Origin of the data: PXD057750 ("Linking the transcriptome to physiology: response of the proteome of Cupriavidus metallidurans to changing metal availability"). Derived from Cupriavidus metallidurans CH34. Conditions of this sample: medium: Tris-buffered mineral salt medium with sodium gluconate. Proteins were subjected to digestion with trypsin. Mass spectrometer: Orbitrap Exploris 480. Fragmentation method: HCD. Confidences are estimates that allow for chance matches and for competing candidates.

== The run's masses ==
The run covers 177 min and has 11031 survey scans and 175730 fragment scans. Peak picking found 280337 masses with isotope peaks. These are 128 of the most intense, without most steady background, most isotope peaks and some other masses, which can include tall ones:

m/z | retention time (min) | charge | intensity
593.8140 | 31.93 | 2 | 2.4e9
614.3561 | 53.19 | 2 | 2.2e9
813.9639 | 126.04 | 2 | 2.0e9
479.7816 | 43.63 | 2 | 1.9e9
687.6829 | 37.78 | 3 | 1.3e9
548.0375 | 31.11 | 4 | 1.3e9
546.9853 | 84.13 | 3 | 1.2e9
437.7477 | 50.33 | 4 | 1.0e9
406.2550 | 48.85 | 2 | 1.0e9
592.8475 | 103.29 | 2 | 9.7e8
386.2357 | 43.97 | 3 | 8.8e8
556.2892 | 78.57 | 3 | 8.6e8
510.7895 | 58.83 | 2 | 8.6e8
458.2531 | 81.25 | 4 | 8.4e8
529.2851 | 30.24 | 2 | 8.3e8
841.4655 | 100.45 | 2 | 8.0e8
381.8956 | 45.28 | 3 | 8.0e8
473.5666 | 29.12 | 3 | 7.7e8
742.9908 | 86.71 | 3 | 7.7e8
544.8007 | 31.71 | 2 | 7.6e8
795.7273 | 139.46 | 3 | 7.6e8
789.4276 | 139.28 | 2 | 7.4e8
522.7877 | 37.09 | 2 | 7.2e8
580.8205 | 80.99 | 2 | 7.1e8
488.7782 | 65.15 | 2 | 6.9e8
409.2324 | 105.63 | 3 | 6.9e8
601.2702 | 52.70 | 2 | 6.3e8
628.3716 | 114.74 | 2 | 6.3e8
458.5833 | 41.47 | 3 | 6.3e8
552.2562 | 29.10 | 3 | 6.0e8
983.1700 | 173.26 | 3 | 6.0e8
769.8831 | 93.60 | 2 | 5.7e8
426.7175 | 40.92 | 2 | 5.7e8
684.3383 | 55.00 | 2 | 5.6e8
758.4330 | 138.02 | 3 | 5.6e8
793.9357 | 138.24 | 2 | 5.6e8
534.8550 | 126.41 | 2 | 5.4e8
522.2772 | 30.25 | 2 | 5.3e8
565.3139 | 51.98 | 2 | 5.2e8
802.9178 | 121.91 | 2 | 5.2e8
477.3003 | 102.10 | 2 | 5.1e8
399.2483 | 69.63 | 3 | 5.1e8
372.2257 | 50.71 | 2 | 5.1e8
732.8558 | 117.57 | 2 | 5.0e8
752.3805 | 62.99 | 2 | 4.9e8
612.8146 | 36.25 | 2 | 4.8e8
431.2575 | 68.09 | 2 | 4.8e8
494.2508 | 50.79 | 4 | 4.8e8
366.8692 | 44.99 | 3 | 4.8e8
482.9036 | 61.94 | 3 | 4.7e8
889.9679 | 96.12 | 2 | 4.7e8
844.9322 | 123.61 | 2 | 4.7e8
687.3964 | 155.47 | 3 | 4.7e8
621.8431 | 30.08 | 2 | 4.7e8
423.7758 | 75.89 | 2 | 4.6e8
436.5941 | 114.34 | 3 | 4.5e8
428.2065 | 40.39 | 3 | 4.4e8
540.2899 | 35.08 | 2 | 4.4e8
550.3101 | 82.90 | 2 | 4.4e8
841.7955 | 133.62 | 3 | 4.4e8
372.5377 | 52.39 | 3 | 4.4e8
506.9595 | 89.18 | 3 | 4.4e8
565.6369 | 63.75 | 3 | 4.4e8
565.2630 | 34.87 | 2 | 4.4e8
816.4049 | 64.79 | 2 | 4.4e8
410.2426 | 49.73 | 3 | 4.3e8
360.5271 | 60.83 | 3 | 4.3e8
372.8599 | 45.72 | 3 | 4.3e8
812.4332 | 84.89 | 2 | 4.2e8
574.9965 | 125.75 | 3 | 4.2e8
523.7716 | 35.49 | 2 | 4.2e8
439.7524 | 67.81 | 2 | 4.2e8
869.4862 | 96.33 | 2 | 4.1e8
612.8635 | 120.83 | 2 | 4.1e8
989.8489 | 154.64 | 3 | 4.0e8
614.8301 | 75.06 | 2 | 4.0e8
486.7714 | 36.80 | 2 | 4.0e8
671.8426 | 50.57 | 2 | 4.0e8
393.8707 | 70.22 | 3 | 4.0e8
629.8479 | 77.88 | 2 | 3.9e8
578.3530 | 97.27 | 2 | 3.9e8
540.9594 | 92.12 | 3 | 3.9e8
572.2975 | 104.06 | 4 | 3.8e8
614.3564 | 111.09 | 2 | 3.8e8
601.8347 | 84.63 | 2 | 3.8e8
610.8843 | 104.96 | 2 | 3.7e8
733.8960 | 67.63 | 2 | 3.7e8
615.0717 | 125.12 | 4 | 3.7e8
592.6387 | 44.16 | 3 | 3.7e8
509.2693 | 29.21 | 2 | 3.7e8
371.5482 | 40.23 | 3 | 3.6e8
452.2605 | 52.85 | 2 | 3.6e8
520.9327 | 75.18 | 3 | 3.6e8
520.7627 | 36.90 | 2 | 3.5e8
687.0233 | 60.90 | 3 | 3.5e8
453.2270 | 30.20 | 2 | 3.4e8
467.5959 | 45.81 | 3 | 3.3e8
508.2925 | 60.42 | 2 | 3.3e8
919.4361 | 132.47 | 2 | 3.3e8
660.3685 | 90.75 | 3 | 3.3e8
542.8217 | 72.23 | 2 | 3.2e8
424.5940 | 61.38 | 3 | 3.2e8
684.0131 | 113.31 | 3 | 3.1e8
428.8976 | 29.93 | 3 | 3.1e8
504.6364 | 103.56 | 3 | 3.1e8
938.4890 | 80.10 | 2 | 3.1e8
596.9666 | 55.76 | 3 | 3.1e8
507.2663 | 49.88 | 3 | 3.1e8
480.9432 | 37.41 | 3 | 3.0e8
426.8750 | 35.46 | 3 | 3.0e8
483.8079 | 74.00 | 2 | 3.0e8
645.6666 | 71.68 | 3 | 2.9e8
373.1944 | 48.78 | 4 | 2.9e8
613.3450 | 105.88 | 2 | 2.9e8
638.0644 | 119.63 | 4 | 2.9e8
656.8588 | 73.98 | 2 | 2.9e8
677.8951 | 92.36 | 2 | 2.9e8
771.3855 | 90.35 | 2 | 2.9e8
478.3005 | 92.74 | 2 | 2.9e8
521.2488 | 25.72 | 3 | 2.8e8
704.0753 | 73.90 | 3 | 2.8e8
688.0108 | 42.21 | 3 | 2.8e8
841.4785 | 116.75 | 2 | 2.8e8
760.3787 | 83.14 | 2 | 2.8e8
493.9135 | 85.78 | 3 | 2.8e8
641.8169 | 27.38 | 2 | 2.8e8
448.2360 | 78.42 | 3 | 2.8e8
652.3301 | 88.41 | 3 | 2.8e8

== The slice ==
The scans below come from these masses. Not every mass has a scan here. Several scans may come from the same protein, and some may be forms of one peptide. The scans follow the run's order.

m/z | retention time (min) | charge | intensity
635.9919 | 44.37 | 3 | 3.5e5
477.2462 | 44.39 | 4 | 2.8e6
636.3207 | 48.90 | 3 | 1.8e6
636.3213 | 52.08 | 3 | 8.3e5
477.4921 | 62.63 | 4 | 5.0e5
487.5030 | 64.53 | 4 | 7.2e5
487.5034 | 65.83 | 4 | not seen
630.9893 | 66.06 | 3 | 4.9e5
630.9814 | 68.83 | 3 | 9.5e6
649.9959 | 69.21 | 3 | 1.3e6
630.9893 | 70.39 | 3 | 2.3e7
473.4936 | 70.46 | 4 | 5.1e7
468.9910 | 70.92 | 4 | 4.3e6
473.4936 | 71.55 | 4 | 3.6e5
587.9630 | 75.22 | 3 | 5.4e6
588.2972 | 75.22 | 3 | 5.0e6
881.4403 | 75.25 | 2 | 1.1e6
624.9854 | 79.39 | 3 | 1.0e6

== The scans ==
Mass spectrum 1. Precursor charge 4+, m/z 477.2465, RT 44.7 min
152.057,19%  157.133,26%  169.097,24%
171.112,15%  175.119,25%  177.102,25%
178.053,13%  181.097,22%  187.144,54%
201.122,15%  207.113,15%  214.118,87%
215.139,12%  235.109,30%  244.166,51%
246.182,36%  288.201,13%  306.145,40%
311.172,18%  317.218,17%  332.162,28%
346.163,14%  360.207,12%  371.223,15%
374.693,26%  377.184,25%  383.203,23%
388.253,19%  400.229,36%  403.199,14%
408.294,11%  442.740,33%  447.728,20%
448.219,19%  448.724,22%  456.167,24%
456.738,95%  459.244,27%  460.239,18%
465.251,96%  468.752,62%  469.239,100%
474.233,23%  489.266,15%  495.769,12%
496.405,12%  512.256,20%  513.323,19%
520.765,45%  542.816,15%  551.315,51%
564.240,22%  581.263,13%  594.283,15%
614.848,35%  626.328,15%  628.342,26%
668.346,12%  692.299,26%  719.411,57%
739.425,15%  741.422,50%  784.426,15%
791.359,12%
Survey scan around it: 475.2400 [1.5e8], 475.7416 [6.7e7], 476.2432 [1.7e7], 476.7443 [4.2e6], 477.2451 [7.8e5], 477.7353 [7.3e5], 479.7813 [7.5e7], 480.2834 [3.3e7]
Peak assignments:
y2 +VK 246.182
y3 +A 317.218
y4 +A 388.253
y5 +Y 551.315
y7 +PA 719.411
y7^2 360.207
b3 +KRD 400.229
b6 +PNG 668.346
b7^2 +P 383.203
b8^2 +F 456.738
b9^2 +Q 520.765
b10^2 +M(ox) 594.283
y4-NH3 371.223
b7-NH3^2 374.693
b8-H2O^2 447.728
b8-NH3^2 448.219
b9-NH3^2 512.256
int(AYA) 306.145
int(PAY) 332.162
int(PAYA) 403.199
int(PAYAA) 474.233
b8-NH3^2 M+1 448.724
Candidate peptides:
1. KRDPNGPFQM(ox)PAYAAVK - 99%
From: Leucine/isoleucine/valine transporter subunit, periplasmic-binding component of ABC superfamily (livK1, Q1LKG9)

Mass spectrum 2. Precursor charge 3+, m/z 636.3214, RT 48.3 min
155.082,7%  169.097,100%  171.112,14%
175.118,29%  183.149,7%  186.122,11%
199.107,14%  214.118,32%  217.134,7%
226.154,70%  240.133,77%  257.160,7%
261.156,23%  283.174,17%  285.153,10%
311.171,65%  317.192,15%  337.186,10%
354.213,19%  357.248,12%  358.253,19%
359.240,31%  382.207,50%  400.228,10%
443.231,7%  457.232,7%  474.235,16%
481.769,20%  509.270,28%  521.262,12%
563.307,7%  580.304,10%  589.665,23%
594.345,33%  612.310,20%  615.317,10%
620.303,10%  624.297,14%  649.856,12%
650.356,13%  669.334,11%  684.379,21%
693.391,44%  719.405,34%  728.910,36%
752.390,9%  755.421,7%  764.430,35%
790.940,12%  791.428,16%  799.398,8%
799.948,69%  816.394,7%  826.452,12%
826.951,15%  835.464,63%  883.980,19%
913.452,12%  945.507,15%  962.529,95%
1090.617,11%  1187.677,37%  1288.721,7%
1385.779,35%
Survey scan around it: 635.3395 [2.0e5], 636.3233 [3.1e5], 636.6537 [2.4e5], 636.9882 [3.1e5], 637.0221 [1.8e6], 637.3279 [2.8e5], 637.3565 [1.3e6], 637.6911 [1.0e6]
Peak assignments:
y7 719.405
b3 +KRD 400.228
b5 +PN(deam) 612.310
b6 +G 669.334
b8 +PF 913.452
b8^2 457.232
b9^2 +Q 521.262
Candidate peptides:
1. KRDPN(deam)GPFQM(ox)PAYAAVK - 45%
From: Leucine/isoleucine/valine transporter subunit, periplasmic-binding component of ABC superfamily (livK1, Q1LKG9), if the peptide is right

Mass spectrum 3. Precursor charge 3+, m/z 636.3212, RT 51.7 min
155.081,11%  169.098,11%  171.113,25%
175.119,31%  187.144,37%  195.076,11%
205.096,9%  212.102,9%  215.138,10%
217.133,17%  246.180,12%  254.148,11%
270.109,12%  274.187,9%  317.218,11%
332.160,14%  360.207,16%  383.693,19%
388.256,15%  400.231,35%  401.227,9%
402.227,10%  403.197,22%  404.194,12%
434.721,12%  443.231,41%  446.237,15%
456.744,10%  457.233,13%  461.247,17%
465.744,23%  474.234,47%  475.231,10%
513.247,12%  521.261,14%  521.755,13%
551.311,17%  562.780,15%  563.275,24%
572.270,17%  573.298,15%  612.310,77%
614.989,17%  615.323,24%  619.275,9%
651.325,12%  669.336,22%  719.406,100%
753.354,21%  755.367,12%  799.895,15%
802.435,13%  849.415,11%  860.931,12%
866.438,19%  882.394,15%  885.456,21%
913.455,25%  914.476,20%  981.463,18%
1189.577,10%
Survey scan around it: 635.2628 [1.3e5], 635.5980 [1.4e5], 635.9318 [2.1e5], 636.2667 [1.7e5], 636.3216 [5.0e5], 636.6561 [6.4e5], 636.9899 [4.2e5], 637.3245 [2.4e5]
Relative to scan 1, the neutral mass is about 0.98 Da heavier. Recurring here: that scan's b3, y2, y3, y4, y5, y7 and y7^2. Moved by the same mass, divided by the ion's charge: scan 1's b6 to 669.336, b7^2 to 383.693, b8^2 to 457.233, b9^2 to 521.261.
Peak assignments:
y2 +VK 246.180
y3 +A 317.218
y4 +A 388.256
y5 +Y 551.311
y7 +PA 719.406
y7^2 360.207
y8 +M(ox) 866.438
b3 +KRD 400.231
b5 +PN(deam) 612.310
b6 +G 669.336
b7^2 +P 383.693
b8 +F 913.455
b8^2 457.233
b9^2 +Q 521.261
y8-NH3 849.415
y10-NH3^2 562.780
b6-H2O 651.325
a8 885.456
precursor-CH4SO^3 614.989
int(PN(deam)G) 270.109
int(PAY) 332.160
int(PAYA) 403.197
int(PAYAA) 474.234
precursor-CH4SO^3 M+1 615.323
Candidate peptides:
1. KRDPN(deam)GPFQM(ox)PAYAAVK - 98%
From: Leucine/isoleucine/valine transporter subunit, periplasmic-binding component of ABC superfamily (livK1, Q1LKG9)

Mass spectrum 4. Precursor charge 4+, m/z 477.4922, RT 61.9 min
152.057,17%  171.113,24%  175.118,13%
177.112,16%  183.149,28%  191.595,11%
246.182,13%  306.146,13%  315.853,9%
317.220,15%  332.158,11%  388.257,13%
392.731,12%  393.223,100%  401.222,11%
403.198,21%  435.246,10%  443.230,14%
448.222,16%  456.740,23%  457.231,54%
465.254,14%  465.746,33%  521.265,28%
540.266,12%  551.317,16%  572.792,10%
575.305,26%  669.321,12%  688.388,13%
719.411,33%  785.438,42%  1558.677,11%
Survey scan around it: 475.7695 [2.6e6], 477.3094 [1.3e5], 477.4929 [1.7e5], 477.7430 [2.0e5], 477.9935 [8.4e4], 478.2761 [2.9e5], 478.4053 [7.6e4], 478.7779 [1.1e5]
Same neutral mass as scan 3, at another charge, but 10 min later. Recurring here: scan 3's b8^2, b9^2, y2, y3, y4, y5 and y7.
Peak assignments:
y2 +VK 246.182
y3 +A 317.220
y4 +A 388.257
y5 +Y 551.317
y7 +PA 719.411
b8^2 457.231
b9^2 +Q 521.265
b8-H2O^2 448.222
int(AYA) 306.146
int(PAYA) 403.198
Candidate peptides:
1. KRDPN(deam)GPFQM(ox)PAYAAVK - 85%
From: Leucine/isoleucine/valine transporter subunit, periplasmic-binding component of ABC superfamily (livK1, Q1LKG9)

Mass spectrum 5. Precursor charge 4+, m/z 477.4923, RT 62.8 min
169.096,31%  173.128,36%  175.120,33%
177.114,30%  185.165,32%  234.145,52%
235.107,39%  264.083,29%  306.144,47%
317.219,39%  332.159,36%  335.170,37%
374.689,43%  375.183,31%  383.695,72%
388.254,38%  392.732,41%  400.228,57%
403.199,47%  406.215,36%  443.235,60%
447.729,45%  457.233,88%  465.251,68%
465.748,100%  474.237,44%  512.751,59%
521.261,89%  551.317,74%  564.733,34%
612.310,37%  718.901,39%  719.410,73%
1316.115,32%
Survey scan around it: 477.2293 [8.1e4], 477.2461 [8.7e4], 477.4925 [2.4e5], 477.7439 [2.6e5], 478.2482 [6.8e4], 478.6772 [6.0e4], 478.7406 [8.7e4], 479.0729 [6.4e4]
Same precursor as scan 4. The peaks in common include that scan's b8^2, b9^2, y3, y4, y5 and y7.
Peak assignments:
y3 +AVK 317.219
y4 +A 388.254
y5 +Y 551.317
y7 +PA 719.410
b3 +KRD 400.228
b5 +PN(deam) 612.310
b6^2 +G 335.170
b7^2 +P 383.695
b8^2 +F 457.233
b9^2 +Q 521.261
b7-H2O^2 374.689
b7-NH3^2 375.183
b9-NH3^2 512.751
int(PA) 169.096
int(AY) 235.107
int(AYA) 306.144
int(PAY) 332.159
int(PAYA) 403.199
int(PAYAA) 474.237
Candidate peptides:
1. KRDPN(deam)GPFQM(ox)PAYAAVK - 95%
From: Leucine/isoleucine/valine transporter subunit, periplasmic-binding component of ABC superfamily (livK1, Q1LKG9)

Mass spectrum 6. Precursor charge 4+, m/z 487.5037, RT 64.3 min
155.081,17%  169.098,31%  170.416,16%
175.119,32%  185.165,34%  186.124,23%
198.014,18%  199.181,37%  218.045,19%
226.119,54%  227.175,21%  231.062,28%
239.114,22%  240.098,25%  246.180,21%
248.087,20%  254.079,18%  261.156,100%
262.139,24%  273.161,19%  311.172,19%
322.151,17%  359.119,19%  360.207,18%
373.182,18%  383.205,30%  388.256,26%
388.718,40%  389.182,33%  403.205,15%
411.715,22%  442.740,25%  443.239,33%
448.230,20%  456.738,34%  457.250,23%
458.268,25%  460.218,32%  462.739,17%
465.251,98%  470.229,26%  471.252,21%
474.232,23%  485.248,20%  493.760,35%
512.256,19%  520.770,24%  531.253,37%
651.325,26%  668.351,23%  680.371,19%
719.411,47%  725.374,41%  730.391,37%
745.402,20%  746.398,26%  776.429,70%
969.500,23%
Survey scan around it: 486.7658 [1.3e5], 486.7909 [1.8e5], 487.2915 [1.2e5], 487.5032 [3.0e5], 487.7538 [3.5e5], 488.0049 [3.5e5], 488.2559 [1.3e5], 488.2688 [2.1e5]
Relative to scan 1, this peptide measures about 41.03 Da heavier. Recurring here: that scan's y2, y4, y7 and y7^2.
Peak assignments:
y2 +VK 246.180
y4 +AA 388.256
y7 +PAY 719.411
y7^2 360.207
b3 +K(cam)RD 457.250
b5 +PN 668.351
b6 +G 725.374
b7^2 +P 411.715
b8 +F 969.500
b8^2 485.248
b5-NH3 651.325
b7-NH3^2 403.205
Candidate peptides:
1. K(cam)RDPNGPFQMPAYAAVK - 70%
2. (cam)-KRDPNGPFQMPAYAAVK - 15%
Positional isomers that this scan does not fully resolve.
From: Leucine/isoleucine/valine transporter subunit, periplasmic-binding component of ABC superfamily (livK1, Q1LKG9)

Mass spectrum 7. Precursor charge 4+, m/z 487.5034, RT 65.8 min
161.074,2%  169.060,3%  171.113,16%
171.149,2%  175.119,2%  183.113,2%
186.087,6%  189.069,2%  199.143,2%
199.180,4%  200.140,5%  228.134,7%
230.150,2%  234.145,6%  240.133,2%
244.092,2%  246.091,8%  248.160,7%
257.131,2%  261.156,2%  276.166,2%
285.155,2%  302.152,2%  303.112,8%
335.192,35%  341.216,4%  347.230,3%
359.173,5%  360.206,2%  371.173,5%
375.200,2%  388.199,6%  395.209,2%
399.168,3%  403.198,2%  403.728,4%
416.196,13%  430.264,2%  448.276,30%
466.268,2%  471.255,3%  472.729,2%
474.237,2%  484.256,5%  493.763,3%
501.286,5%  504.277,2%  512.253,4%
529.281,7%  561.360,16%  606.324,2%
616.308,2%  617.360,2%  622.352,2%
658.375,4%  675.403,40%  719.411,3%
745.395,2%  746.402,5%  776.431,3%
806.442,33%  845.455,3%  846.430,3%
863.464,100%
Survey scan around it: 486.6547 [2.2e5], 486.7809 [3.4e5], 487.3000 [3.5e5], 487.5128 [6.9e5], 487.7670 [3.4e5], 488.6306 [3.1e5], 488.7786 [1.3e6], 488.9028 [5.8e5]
Peak assignments: nothing assigned
Candidate peptides: not identified

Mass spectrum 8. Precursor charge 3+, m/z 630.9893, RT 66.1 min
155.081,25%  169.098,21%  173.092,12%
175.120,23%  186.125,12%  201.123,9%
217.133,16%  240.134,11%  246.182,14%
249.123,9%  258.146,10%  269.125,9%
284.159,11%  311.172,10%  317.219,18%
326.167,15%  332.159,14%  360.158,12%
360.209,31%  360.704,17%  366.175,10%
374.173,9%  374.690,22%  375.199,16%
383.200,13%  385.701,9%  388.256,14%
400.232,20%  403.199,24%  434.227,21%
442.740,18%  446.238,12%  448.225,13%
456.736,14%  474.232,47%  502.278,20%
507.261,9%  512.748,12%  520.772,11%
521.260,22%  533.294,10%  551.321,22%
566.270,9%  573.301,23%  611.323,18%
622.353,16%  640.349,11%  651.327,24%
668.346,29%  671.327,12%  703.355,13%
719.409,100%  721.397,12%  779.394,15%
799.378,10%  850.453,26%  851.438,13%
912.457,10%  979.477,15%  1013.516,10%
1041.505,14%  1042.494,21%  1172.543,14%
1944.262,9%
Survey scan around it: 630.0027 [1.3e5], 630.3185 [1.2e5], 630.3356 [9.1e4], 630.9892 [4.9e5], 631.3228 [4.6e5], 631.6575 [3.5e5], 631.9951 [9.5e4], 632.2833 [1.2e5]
Compared with scan 4, the neutral mass is about 15.99 Da lighter. Shared peaks include scan 4's b9^2, y2, y3, y4, y5 and y7.
Peak assignments:
y2 +VK 246.182
y3 +A 317.219
y4 +A 388.256
y5 +Y 551.321
y6 +A 622.353
y7 +P 719.409
y7^2 360.209
y8 +M 850.453
y9 +Q(deam) 979.477
b3 +KRD 400.232
b5 +PN 611.323
b6 +G 668.346
b7^2 +P 383.200
b8 +F 912.457
b8^2 456.736
b9 +Q(deam) 1041.505
b9^2 521.260
b10 +M 1172.543
b6-NH3 651.327
b6-NH3^2 326.167
b7-NH3^2 374.690
b8-NH3^2 448.225
b9-NH3^2 512.748
a6 640.349
a9 1013.516
int(GP) 155.081
int(PA) 169.098
int(PNG) 269.125
int(PAY) 332.159
int(PNGP) 366.175
int(PFQ(deam)) 374.173
int(PAYA) 403.199
int(PAYAA) 474.232
int(PAYAAV) 573.301
Candidate peptides:
1. KRDPNGPFQ(deam)MPAYAAVK - 99%
From: Leucine/isoleucine/valine transporter subunit, periplasmic-binding component of ABC superfamily (livK1, Q1LKG9)

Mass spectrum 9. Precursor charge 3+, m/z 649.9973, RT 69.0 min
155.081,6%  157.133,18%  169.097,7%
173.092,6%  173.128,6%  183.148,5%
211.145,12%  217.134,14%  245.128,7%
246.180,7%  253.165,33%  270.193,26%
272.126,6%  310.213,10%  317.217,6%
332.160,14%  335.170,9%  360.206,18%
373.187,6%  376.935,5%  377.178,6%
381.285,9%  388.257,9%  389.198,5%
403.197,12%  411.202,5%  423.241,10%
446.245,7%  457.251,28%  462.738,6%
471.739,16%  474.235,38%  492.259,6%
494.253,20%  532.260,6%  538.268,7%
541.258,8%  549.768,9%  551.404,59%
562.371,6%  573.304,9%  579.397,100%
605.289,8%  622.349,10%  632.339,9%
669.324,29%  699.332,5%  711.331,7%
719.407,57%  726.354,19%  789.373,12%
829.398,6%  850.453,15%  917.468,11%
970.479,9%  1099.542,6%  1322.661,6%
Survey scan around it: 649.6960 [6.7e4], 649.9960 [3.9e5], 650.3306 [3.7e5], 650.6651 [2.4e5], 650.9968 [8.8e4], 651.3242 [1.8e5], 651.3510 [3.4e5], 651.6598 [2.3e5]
Relative to scan 1, the neutral mass is about 42.01 Da heavier. The peaks in common include that scan's y2, y3, y4, y7 and y7^2.
Peak assignments:
y2 +VK 246.180
y3 +A 317.217
y4 +A 388.257
y6 +AY 622.349
y7 +P 719.407
y7^2 360.206
y8 +M 850.453
b5 669.324
b5^2 335.170
b6 +G 726.354
b8 +PF 970.479
b9^2 +Q 549.768
b12^2 +MPA 699.332
b4-NH3 538.268
b7-H2O^2 403.197
b9-NH3^2 541.258
int(PAY) 332.160
int(PFQ) 373.187
int(AYAA) 377.178
int(PAYAA) 474.235
int(PAYAAV) 573.304
Candidate peptides:
1. K(cm)RDPNGPFQMPAYAAVK - 70%
From: Leucine/isoleucine/valine transporter subunit, periplasmic-binding component of ABC superfamily (livK1, Q1LKG9), if the peptide is right

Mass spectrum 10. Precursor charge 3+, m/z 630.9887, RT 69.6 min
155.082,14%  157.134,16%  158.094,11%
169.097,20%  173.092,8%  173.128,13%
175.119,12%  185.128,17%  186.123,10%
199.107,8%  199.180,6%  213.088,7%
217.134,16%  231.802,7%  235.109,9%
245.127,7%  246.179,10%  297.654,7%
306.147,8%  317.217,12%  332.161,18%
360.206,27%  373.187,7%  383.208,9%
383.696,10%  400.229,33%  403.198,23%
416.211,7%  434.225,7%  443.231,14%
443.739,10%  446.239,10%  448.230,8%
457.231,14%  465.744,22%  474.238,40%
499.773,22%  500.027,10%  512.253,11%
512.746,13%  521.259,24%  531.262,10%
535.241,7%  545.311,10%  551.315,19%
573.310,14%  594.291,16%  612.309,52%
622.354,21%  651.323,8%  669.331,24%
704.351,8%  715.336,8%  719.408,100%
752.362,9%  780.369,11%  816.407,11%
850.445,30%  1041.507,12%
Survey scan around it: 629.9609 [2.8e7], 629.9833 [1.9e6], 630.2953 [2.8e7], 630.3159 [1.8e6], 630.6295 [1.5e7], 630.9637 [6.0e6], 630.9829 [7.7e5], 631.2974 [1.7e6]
The same precursor as scan 8, but 4 min later. A modification may sit on another residue here, which would move the fragments between the two sites. The peaks in common include scan 8's b9^2, y2, y3, y5, y6, y7, y7^2 and y8.
Peak assignments:
y2 +VK 246.179
y3 +A 317.217
y5 +YA 551.315
y6 +A 622.354
y7 +P 719.408
y7^2 360.206
y8 +M 850.445
b3 +KRD 400.229
b5 +PN(deam) 612.309
b6 +G 669.331
b7^2 +P 383.696
b8^2 +F 457.231
b9 +Q 1041.507
b9^2 521.259
b13^2 752.362
b3-NH3 383.208
b5-H2O 594.291
b5-H2O^2 297.654
b6-H2O 651.323
b8-H2O^2 448.230
b9-H2O^2 512.253
b9-NH3^2 512.746
int(GP) 155.082
int(PA) 169.097
int(DP) 213.088
int(PF-CO) 217.134
int(AY) 235.109
int(PF) 245.127
int(PAY) 332.161
int(PFQ) 373.187
int(PAYA) 403.198
Candidate peptides:
1. KRDPN(deam)GPFQMPAYAAVK - 98%
From: Leucine/isoleucine/valine transporter subunit, periplasmic-binding component of ABC superfamily (livK1, Q1LKG9)

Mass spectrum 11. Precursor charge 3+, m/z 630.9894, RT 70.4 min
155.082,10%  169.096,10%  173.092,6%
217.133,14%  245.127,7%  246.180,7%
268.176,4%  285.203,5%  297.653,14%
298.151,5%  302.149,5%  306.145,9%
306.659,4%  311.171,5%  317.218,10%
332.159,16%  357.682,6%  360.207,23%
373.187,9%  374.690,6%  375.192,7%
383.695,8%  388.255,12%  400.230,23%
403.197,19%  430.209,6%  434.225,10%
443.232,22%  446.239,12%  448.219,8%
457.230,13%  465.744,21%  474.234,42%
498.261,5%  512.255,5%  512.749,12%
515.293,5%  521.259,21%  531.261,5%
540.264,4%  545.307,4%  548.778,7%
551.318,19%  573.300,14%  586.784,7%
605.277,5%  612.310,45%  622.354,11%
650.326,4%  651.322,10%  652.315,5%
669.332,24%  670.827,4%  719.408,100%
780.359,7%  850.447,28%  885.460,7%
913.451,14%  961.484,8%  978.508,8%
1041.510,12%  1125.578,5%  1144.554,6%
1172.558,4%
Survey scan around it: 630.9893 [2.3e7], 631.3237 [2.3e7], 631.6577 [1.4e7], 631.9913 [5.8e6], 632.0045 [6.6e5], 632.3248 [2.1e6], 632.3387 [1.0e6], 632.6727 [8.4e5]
The same precursor as scan 8, but 4 min later. A modification may sit on another residue here, which would move the fragments between the two sites. Shared peaks include scan 8's y2, y3, y4, y5, y6, y7, y7^2 and y8.
Peak assignments:
y2 +VK 246.180
y3 +A 317.218
y4 +A 388.255
y5 +Y 551.318
y6 +A 622.354
y7 +P 719.408
y7^2 360.207
y8 +M 850.447
y9 +Q 978.508
y10 +F 1125.578
b2 +KR 285.203
b3 +D 400.230
b5 +PN(deam) 612.310
b5^2 306.659
b6 +G 669.332
b7^2 +P 383.695
b8 +F 913.451
b8^2 457.230
b9 +Q 1041.510
b9^2 521.259
b10 +M 1172.558
b10^2 586.784
b12^2 +PA 670.827
y9-NH3 961.484
b2-NH3 268.176
b5-H2O^2 297.653
b6-H2O 651.322
b7-H2O^2 374.690
b9-H2O^2 512.255
b9-NH3^2 512.749
a8 885.460
a10 1144.554
int(GP) 155.082
int(PA) 169.096
int(PF-CO) 217.133
int(PF) 245.127
int(GPF) 302.149
int(AYA) 306.145
int(PAY) 332.159
int(PFQ) 373.187
int(PAYA) 403.197
int(GPFQ) 430.209
int(PAYAA) 474.234
int(PAYAAV) 573.300
Candidate peptides:
1. KRDPN(deam)GPFQMPAYAAVK - 98%
From: Leucine/isoleucine/valine transporter subunit, periplasmic-binding component of ABC superfamily (livK1, Q1LKG9)

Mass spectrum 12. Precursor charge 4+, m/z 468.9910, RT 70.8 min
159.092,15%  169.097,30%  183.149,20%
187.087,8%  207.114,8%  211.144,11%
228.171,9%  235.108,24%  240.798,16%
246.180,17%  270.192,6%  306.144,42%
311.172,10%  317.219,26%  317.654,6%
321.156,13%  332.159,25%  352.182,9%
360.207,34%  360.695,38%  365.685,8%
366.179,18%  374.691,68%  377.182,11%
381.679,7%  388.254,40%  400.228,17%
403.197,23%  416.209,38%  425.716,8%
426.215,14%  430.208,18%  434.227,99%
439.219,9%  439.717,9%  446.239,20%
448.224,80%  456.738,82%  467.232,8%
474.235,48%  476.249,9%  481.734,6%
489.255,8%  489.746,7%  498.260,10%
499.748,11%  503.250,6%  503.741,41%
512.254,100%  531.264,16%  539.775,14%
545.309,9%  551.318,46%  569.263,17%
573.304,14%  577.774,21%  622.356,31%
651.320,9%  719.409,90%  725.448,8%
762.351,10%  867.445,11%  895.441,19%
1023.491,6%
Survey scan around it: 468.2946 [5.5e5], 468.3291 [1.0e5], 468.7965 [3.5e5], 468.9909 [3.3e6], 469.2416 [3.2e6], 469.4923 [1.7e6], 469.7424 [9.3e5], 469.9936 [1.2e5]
Against scan 10, this peptide measures about 18.01 Da lighter. Shared peaks include scan 10's b3, y2, y3, y5, y6, y7 and y7^2. Moved by the same mass, divided by the ion's charge: scan 10's b6 to 651.320, b7^2 to 374.691, b8^2 to 448.224, b9 to 1023.491, b9^2 to 512.254.
Peak assignments:
y2 +VK 246.180
y3 +A 317.219
y4 +A 388.254
y5 +Y 551.318
y6 +A 622.356
y7 +P 719.409
y7^2 360.207
b3 +KRD 400.228
b6 +PN(-nh3)G 651.320
b7^2 +P 374.691
b8 +F 895.441
b8^2 448.224
b9 +Q 1023.491
b9^2 512.254
b10^2 +M 577.774
y2-H2O 228.171
b6-NH3^2 317.654
b7-H2O^2 365.685
b7-NH3^2 366.179
b8-H2O^2 439.219
b9-H2O^2 503.250
b9-NH3^2 503.741
b10-NH3^2 569.263
a8 867.445
int(PA) 169.097
int(AY-CO) 207.114
int(AY) 235.108
int(AYA) 306.144
int(PAY) 332.159
int(AYAA) 377.182
int(PAYA) 403.197
int(GPFQ) 430.208
int(PAYAA) 474.235
int(PAYAAV) 573.304
b8-H2O^2 M+1 439.717
Candidate peptides:
1. KRDPN(-nh3)GPFQMPAYAAVK - 70%
From: Leucine/isoleucine/valine transporter subunit, periplasmic-binding component of ABC superfamily (livK1, Q1LKG9), if the peptide is right

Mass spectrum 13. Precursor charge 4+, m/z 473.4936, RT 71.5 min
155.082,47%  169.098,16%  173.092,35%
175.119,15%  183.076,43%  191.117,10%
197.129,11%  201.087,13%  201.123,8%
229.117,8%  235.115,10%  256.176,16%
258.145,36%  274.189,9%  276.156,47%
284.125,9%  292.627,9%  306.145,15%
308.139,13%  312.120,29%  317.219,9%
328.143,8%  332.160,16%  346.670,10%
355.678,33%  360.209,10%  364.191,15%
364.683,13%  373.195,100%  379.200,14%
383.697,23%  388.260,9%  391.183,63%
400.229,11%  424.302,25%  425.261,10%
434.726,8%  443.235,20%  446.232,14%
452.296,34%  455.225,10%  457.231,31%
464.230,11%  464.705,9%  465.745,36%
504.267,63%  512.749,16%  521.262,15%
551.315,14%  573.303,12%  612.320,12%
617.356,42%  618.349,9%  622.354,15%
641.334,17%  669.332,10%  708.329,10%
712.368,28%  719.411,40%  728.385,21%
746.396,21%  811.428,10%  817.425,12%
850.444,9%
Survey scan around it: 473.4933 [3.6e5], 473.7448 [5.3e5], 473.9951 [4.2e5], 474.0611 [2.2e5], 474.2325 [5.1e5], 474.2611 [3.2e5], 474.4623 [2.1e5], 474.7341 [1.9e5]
The same neutral mass as scan 8, in a different charge state, but 5 min later. A modification may sit on another residue here, which would move the fragments between the two sites. Recurring here: scan 8's b9^2, y3, y4, y5, y6, y7, y7^2 and y8.
Peak assignments:
y3 +AVK 317.219
y4 +A 388.260
y5 +Y 551.315
y6 +A 622.354
y7 +P 719.411
y7^2 360.209
y8 +M 850.444
b3 +KRD 400.229
b5 +PN(deam) 612.320
b6 +G 669.332
b7^2 +P 383.697
b8^2 +F 457.231
b9^2 +Q 521.262
b9-NH3^2 512.749
a6 641.334
Candidate peptides:
1. KRDPN(deam)GPFQMPAYAAVK - 95%
From: Leucine/isoleucine/valine transporter subunit, periplasmic-binding component of ABC superfamily (livK1, Q1LKG9)

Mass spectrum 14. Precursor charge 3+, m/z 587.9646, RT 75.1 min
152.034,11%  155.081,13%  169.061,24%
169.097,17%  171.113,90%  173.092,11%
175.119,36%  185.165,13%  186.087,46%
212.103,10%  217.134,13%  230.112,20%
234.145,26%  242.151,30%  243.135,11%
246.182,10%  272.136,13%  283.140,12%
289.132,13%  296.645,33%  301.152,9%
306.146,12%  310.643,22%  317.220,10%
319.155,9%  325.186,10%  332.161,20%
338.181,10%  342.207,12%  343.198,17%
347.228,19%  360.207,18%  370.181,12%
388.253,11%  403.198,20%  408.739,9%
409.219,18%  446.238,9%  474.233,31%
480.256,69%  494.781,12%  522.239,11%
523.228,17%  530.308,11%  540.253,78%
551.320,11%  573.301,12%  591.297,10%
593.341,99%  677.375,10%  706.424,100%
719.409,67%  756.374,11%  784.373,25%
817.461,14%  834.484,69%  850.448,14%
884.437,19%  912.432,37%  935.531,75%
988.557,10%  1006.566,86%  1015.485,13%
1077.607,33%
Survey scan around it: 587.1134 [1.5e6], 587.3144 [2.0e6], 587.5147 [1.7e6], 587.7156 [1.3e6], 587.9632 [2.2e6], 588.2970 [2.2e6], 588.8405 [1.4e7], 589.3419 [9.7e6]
Against scan 10, this peptide measures about 129.07 Da lighter. Recurring here: that scan's y2, y3, y5, y7, y7^2 and y8. Moved by the same mass, divided by the ion's charge: scan 10's b6 to 540.253 (b5 here), b7^2 to 319.155 (b6^2 here), b9 to 912.432 (b8 here).
Peak assignments:
y2 +VK 246.182
y3 +A 317.220
y4 +A 388.253
y5 +Y 551.320
y7 +PA 719.409
y7^2 360.207
y8 +M 850.448
b2 +RD 272.136
b5 +PNG 540.253
b6^2 +P 319.155
b7 +F 784.373
b8 +Q 912.432
b9^2 +M 522.239
b5-NH3 523.228
b6-NH3^2 310.643
a7 756.374
a8 884.437
int(AYA) 306.146
int(PAY) 332.161
int(PAYA) 403.198
int(PAYAA) 474.233
int(PAYAAV) 573.301
Candidate peptides:
1. RDPNGPFQMPAYAAVK - 99%
From: Leucine/isoleucine/valine transporter subunit, periplasmic-binding component of ABC superfamily (livK1, Q1LKG9)
Probable co-eluting peptide: VAATQLIAAYR (2+, m/z 588.84): b2 171.113, y1 175.119, b3 242.151, y2 338.181, b4 343.198, y3 409.219, y4 480.256, y5 593.341, y6 706.424, y7 834.484, y8 935.531, y9 1006.566, y10 1077.607

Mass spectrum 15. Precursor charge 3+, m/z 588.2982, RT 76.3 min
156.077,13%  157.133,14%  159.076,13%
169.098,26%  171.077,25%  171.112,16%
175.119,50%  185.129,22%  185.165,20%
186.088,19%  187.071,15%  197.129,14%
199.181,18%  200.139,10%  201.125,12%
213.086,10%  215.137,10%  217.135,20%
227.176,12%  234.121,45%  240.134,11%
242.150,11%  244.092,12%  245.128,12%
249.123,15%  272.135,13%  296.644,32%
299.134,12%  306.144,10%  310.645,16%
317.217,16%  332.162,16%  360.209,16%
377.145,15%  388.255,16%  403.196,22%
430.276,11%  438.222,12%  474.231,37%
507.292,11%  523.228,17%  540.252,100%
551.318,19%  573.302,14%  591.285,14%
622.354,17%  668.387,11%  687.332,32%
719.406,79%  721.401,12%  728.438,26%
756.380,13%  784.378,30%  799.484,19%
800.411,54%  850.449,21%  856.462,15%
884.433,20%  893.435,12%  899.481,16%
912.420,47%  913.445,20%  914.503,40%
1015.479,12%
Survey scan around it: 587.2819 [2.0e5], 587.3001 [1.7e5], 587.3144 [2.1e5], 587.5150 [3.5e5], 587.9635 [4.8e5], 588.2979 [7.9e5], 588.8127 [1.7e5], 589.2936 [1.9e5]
Peak assignments:
y3 +AVK 317.217
y4 +A 388.255
y5 +Y 551.318
y6 +A 622.354
y7 +P 719.406
y7^2 360.209
y8 +M 850.449
b2 +RD 272.135
b5 +PNG 540.252
b7 +PF 784.378
b5-NH3 523.228
b6-NH3^2 310.645
a7 756.380
int(AAV) 242.150
int(AYA) 306.144
int(PAY) 332.162
int(PAYA) 403.196
int(PAYAA) 474.231
int(PAYAAV) 573.302
Candidate peptides:
1. RDPNGPFQMPAYAAVK via the M+1 peak - 99%
From: Leucine/isoleucine/valine transporter subunit, periplasmic-binding component of ABC superfamily (livK1, Q1LKG9)

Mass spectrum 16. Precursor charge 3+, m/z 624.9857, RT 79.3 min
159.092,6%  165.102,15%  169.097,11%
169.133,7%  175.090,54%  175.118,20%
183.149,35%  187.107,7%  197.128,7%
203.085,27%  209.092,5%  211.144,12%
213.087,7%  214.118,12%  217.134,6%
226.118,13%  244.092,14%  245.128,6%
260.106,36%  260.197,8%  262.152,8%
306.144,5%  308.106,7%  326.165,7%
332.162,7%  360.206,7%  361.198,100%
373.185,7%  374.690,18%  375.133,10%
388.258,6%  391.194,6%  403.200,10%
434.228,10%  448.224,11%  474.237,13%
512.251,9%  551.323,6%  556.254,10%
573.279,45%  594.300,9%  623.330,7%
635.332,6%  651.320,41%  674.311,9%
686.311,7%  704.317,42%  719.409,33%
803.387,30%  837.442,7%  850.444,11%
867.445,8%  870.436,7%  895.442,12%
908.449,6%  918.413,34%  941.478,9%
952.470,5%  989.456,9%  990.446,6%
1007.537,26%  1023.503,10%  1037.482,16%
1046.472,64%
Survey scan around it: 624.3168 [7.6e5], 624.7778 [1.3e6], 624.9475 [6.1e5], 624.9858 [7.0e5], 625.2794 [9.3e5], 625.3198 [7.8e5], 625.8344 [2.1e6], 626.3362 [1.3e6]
Relative to scan 10, this peptide measures about 18.01 Da lighter. Shared peaks include scan 10's y5, y7, y7^2 and y8. Moved by the same mass, divided by the ion's charge: that scan's b5 to 594.300, b6 to 651.320, b7^2 to 374.690, b8^2 to 448.224, b9 to 1023.503.
Peak assignments:
y4 388.258
y5 +Y 551.323
y7 +PA 719.409
y7^2 360.206
y8 +M 850.444
b5 594.300
b6 +G 651.320
b6^2 326.165
b7^2 +P 374.690
b8 +F 895.442
b8^2 448.224
b9 +Q 1023.503
b9^2 512.251
a6 623.330
a8 867.445
Candidate peptides:
1. KRDPN(-nh3)GPFQMPAYAAVK - 70%
From: Leucine/isoleucine/valine transporter subunit, periplasmic-binding component of ABC superfamily (livK1, Q1LKG9), if the peptide is right

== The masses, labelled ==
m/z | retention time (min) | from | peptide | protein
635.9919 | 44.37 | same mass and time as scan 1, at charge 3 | KRDPNGPFQM(ox)PAYAAVK | livK1
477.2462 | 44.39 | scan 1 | KRDPNGPFQM(ox)PAYAAVK | livK1
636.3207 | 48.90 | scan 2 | KRDPN(deam)GPFQM(ox)PAYAAVK (only a guess) | livK1, if the peptide is right
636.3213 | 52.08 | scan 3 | KRDPN(deam)GPFQM(ox)PAYAAVK | livK1
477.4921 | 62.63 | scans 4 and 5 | KRDPN(deam)GPFQM(ox)PAYAAVK | livK1
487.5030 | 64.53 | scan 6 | K(cam)RDPNGPFQMPAYAAVK (site uncertain) | livK1
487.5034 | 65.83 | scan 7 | unknown | -
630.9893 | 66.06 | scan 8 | KRDPNGPFQ(deam)MPAYAAVK | livK1
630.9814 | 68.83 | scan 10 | KRDPN(deam)GPFQMPAYAAVK | livK1
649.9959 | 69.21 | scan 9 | K(cm)RDPNGPFQMPAYAAVK (uncertain) | livK1, if the peptide is right
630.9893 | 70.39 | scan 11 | KRDPN(deam)GPFQMPAYAAVK | livK1
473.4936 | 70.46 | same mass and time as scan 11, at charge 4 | KRDPN(deam)GPFQMPAYAAVK | livK1
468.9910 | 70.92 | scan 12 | KRDPN(-nh3)GPFQMPAYAAVK (uncertain) | livK1, if the peptide is right
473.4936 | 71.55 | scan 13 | KRDPN(deam)GPFQMPAYAAVK | livK1
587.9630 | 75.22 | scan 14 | RDPNGPFQMPAYAAVK | livK1
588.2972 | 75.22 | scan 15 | RDPNGPFQMPAYAAVK via the M+1 peak | livK1
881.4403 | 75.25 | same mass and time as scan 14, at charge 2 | RDPNGPFQMPAYAAVK | livK1
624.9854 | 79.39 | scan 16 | KRDPN(-nh3)GPFQMPAYAAVK (uncertain) | livK1, if the peptide is right

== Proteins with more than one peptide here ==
- Scans 1, 3, 4, 5, 6, 8, 10, 11, 13, 14 and 15: 2 peptides of Leucine/isoleucine/valine transporter subunit, periplasmic-binding component of ABC superfamily (livK1, Q1LKG9). These scans cover residues 298-314 of its 375 residues. Scans 2, 9, 12 and 16 may belong here too.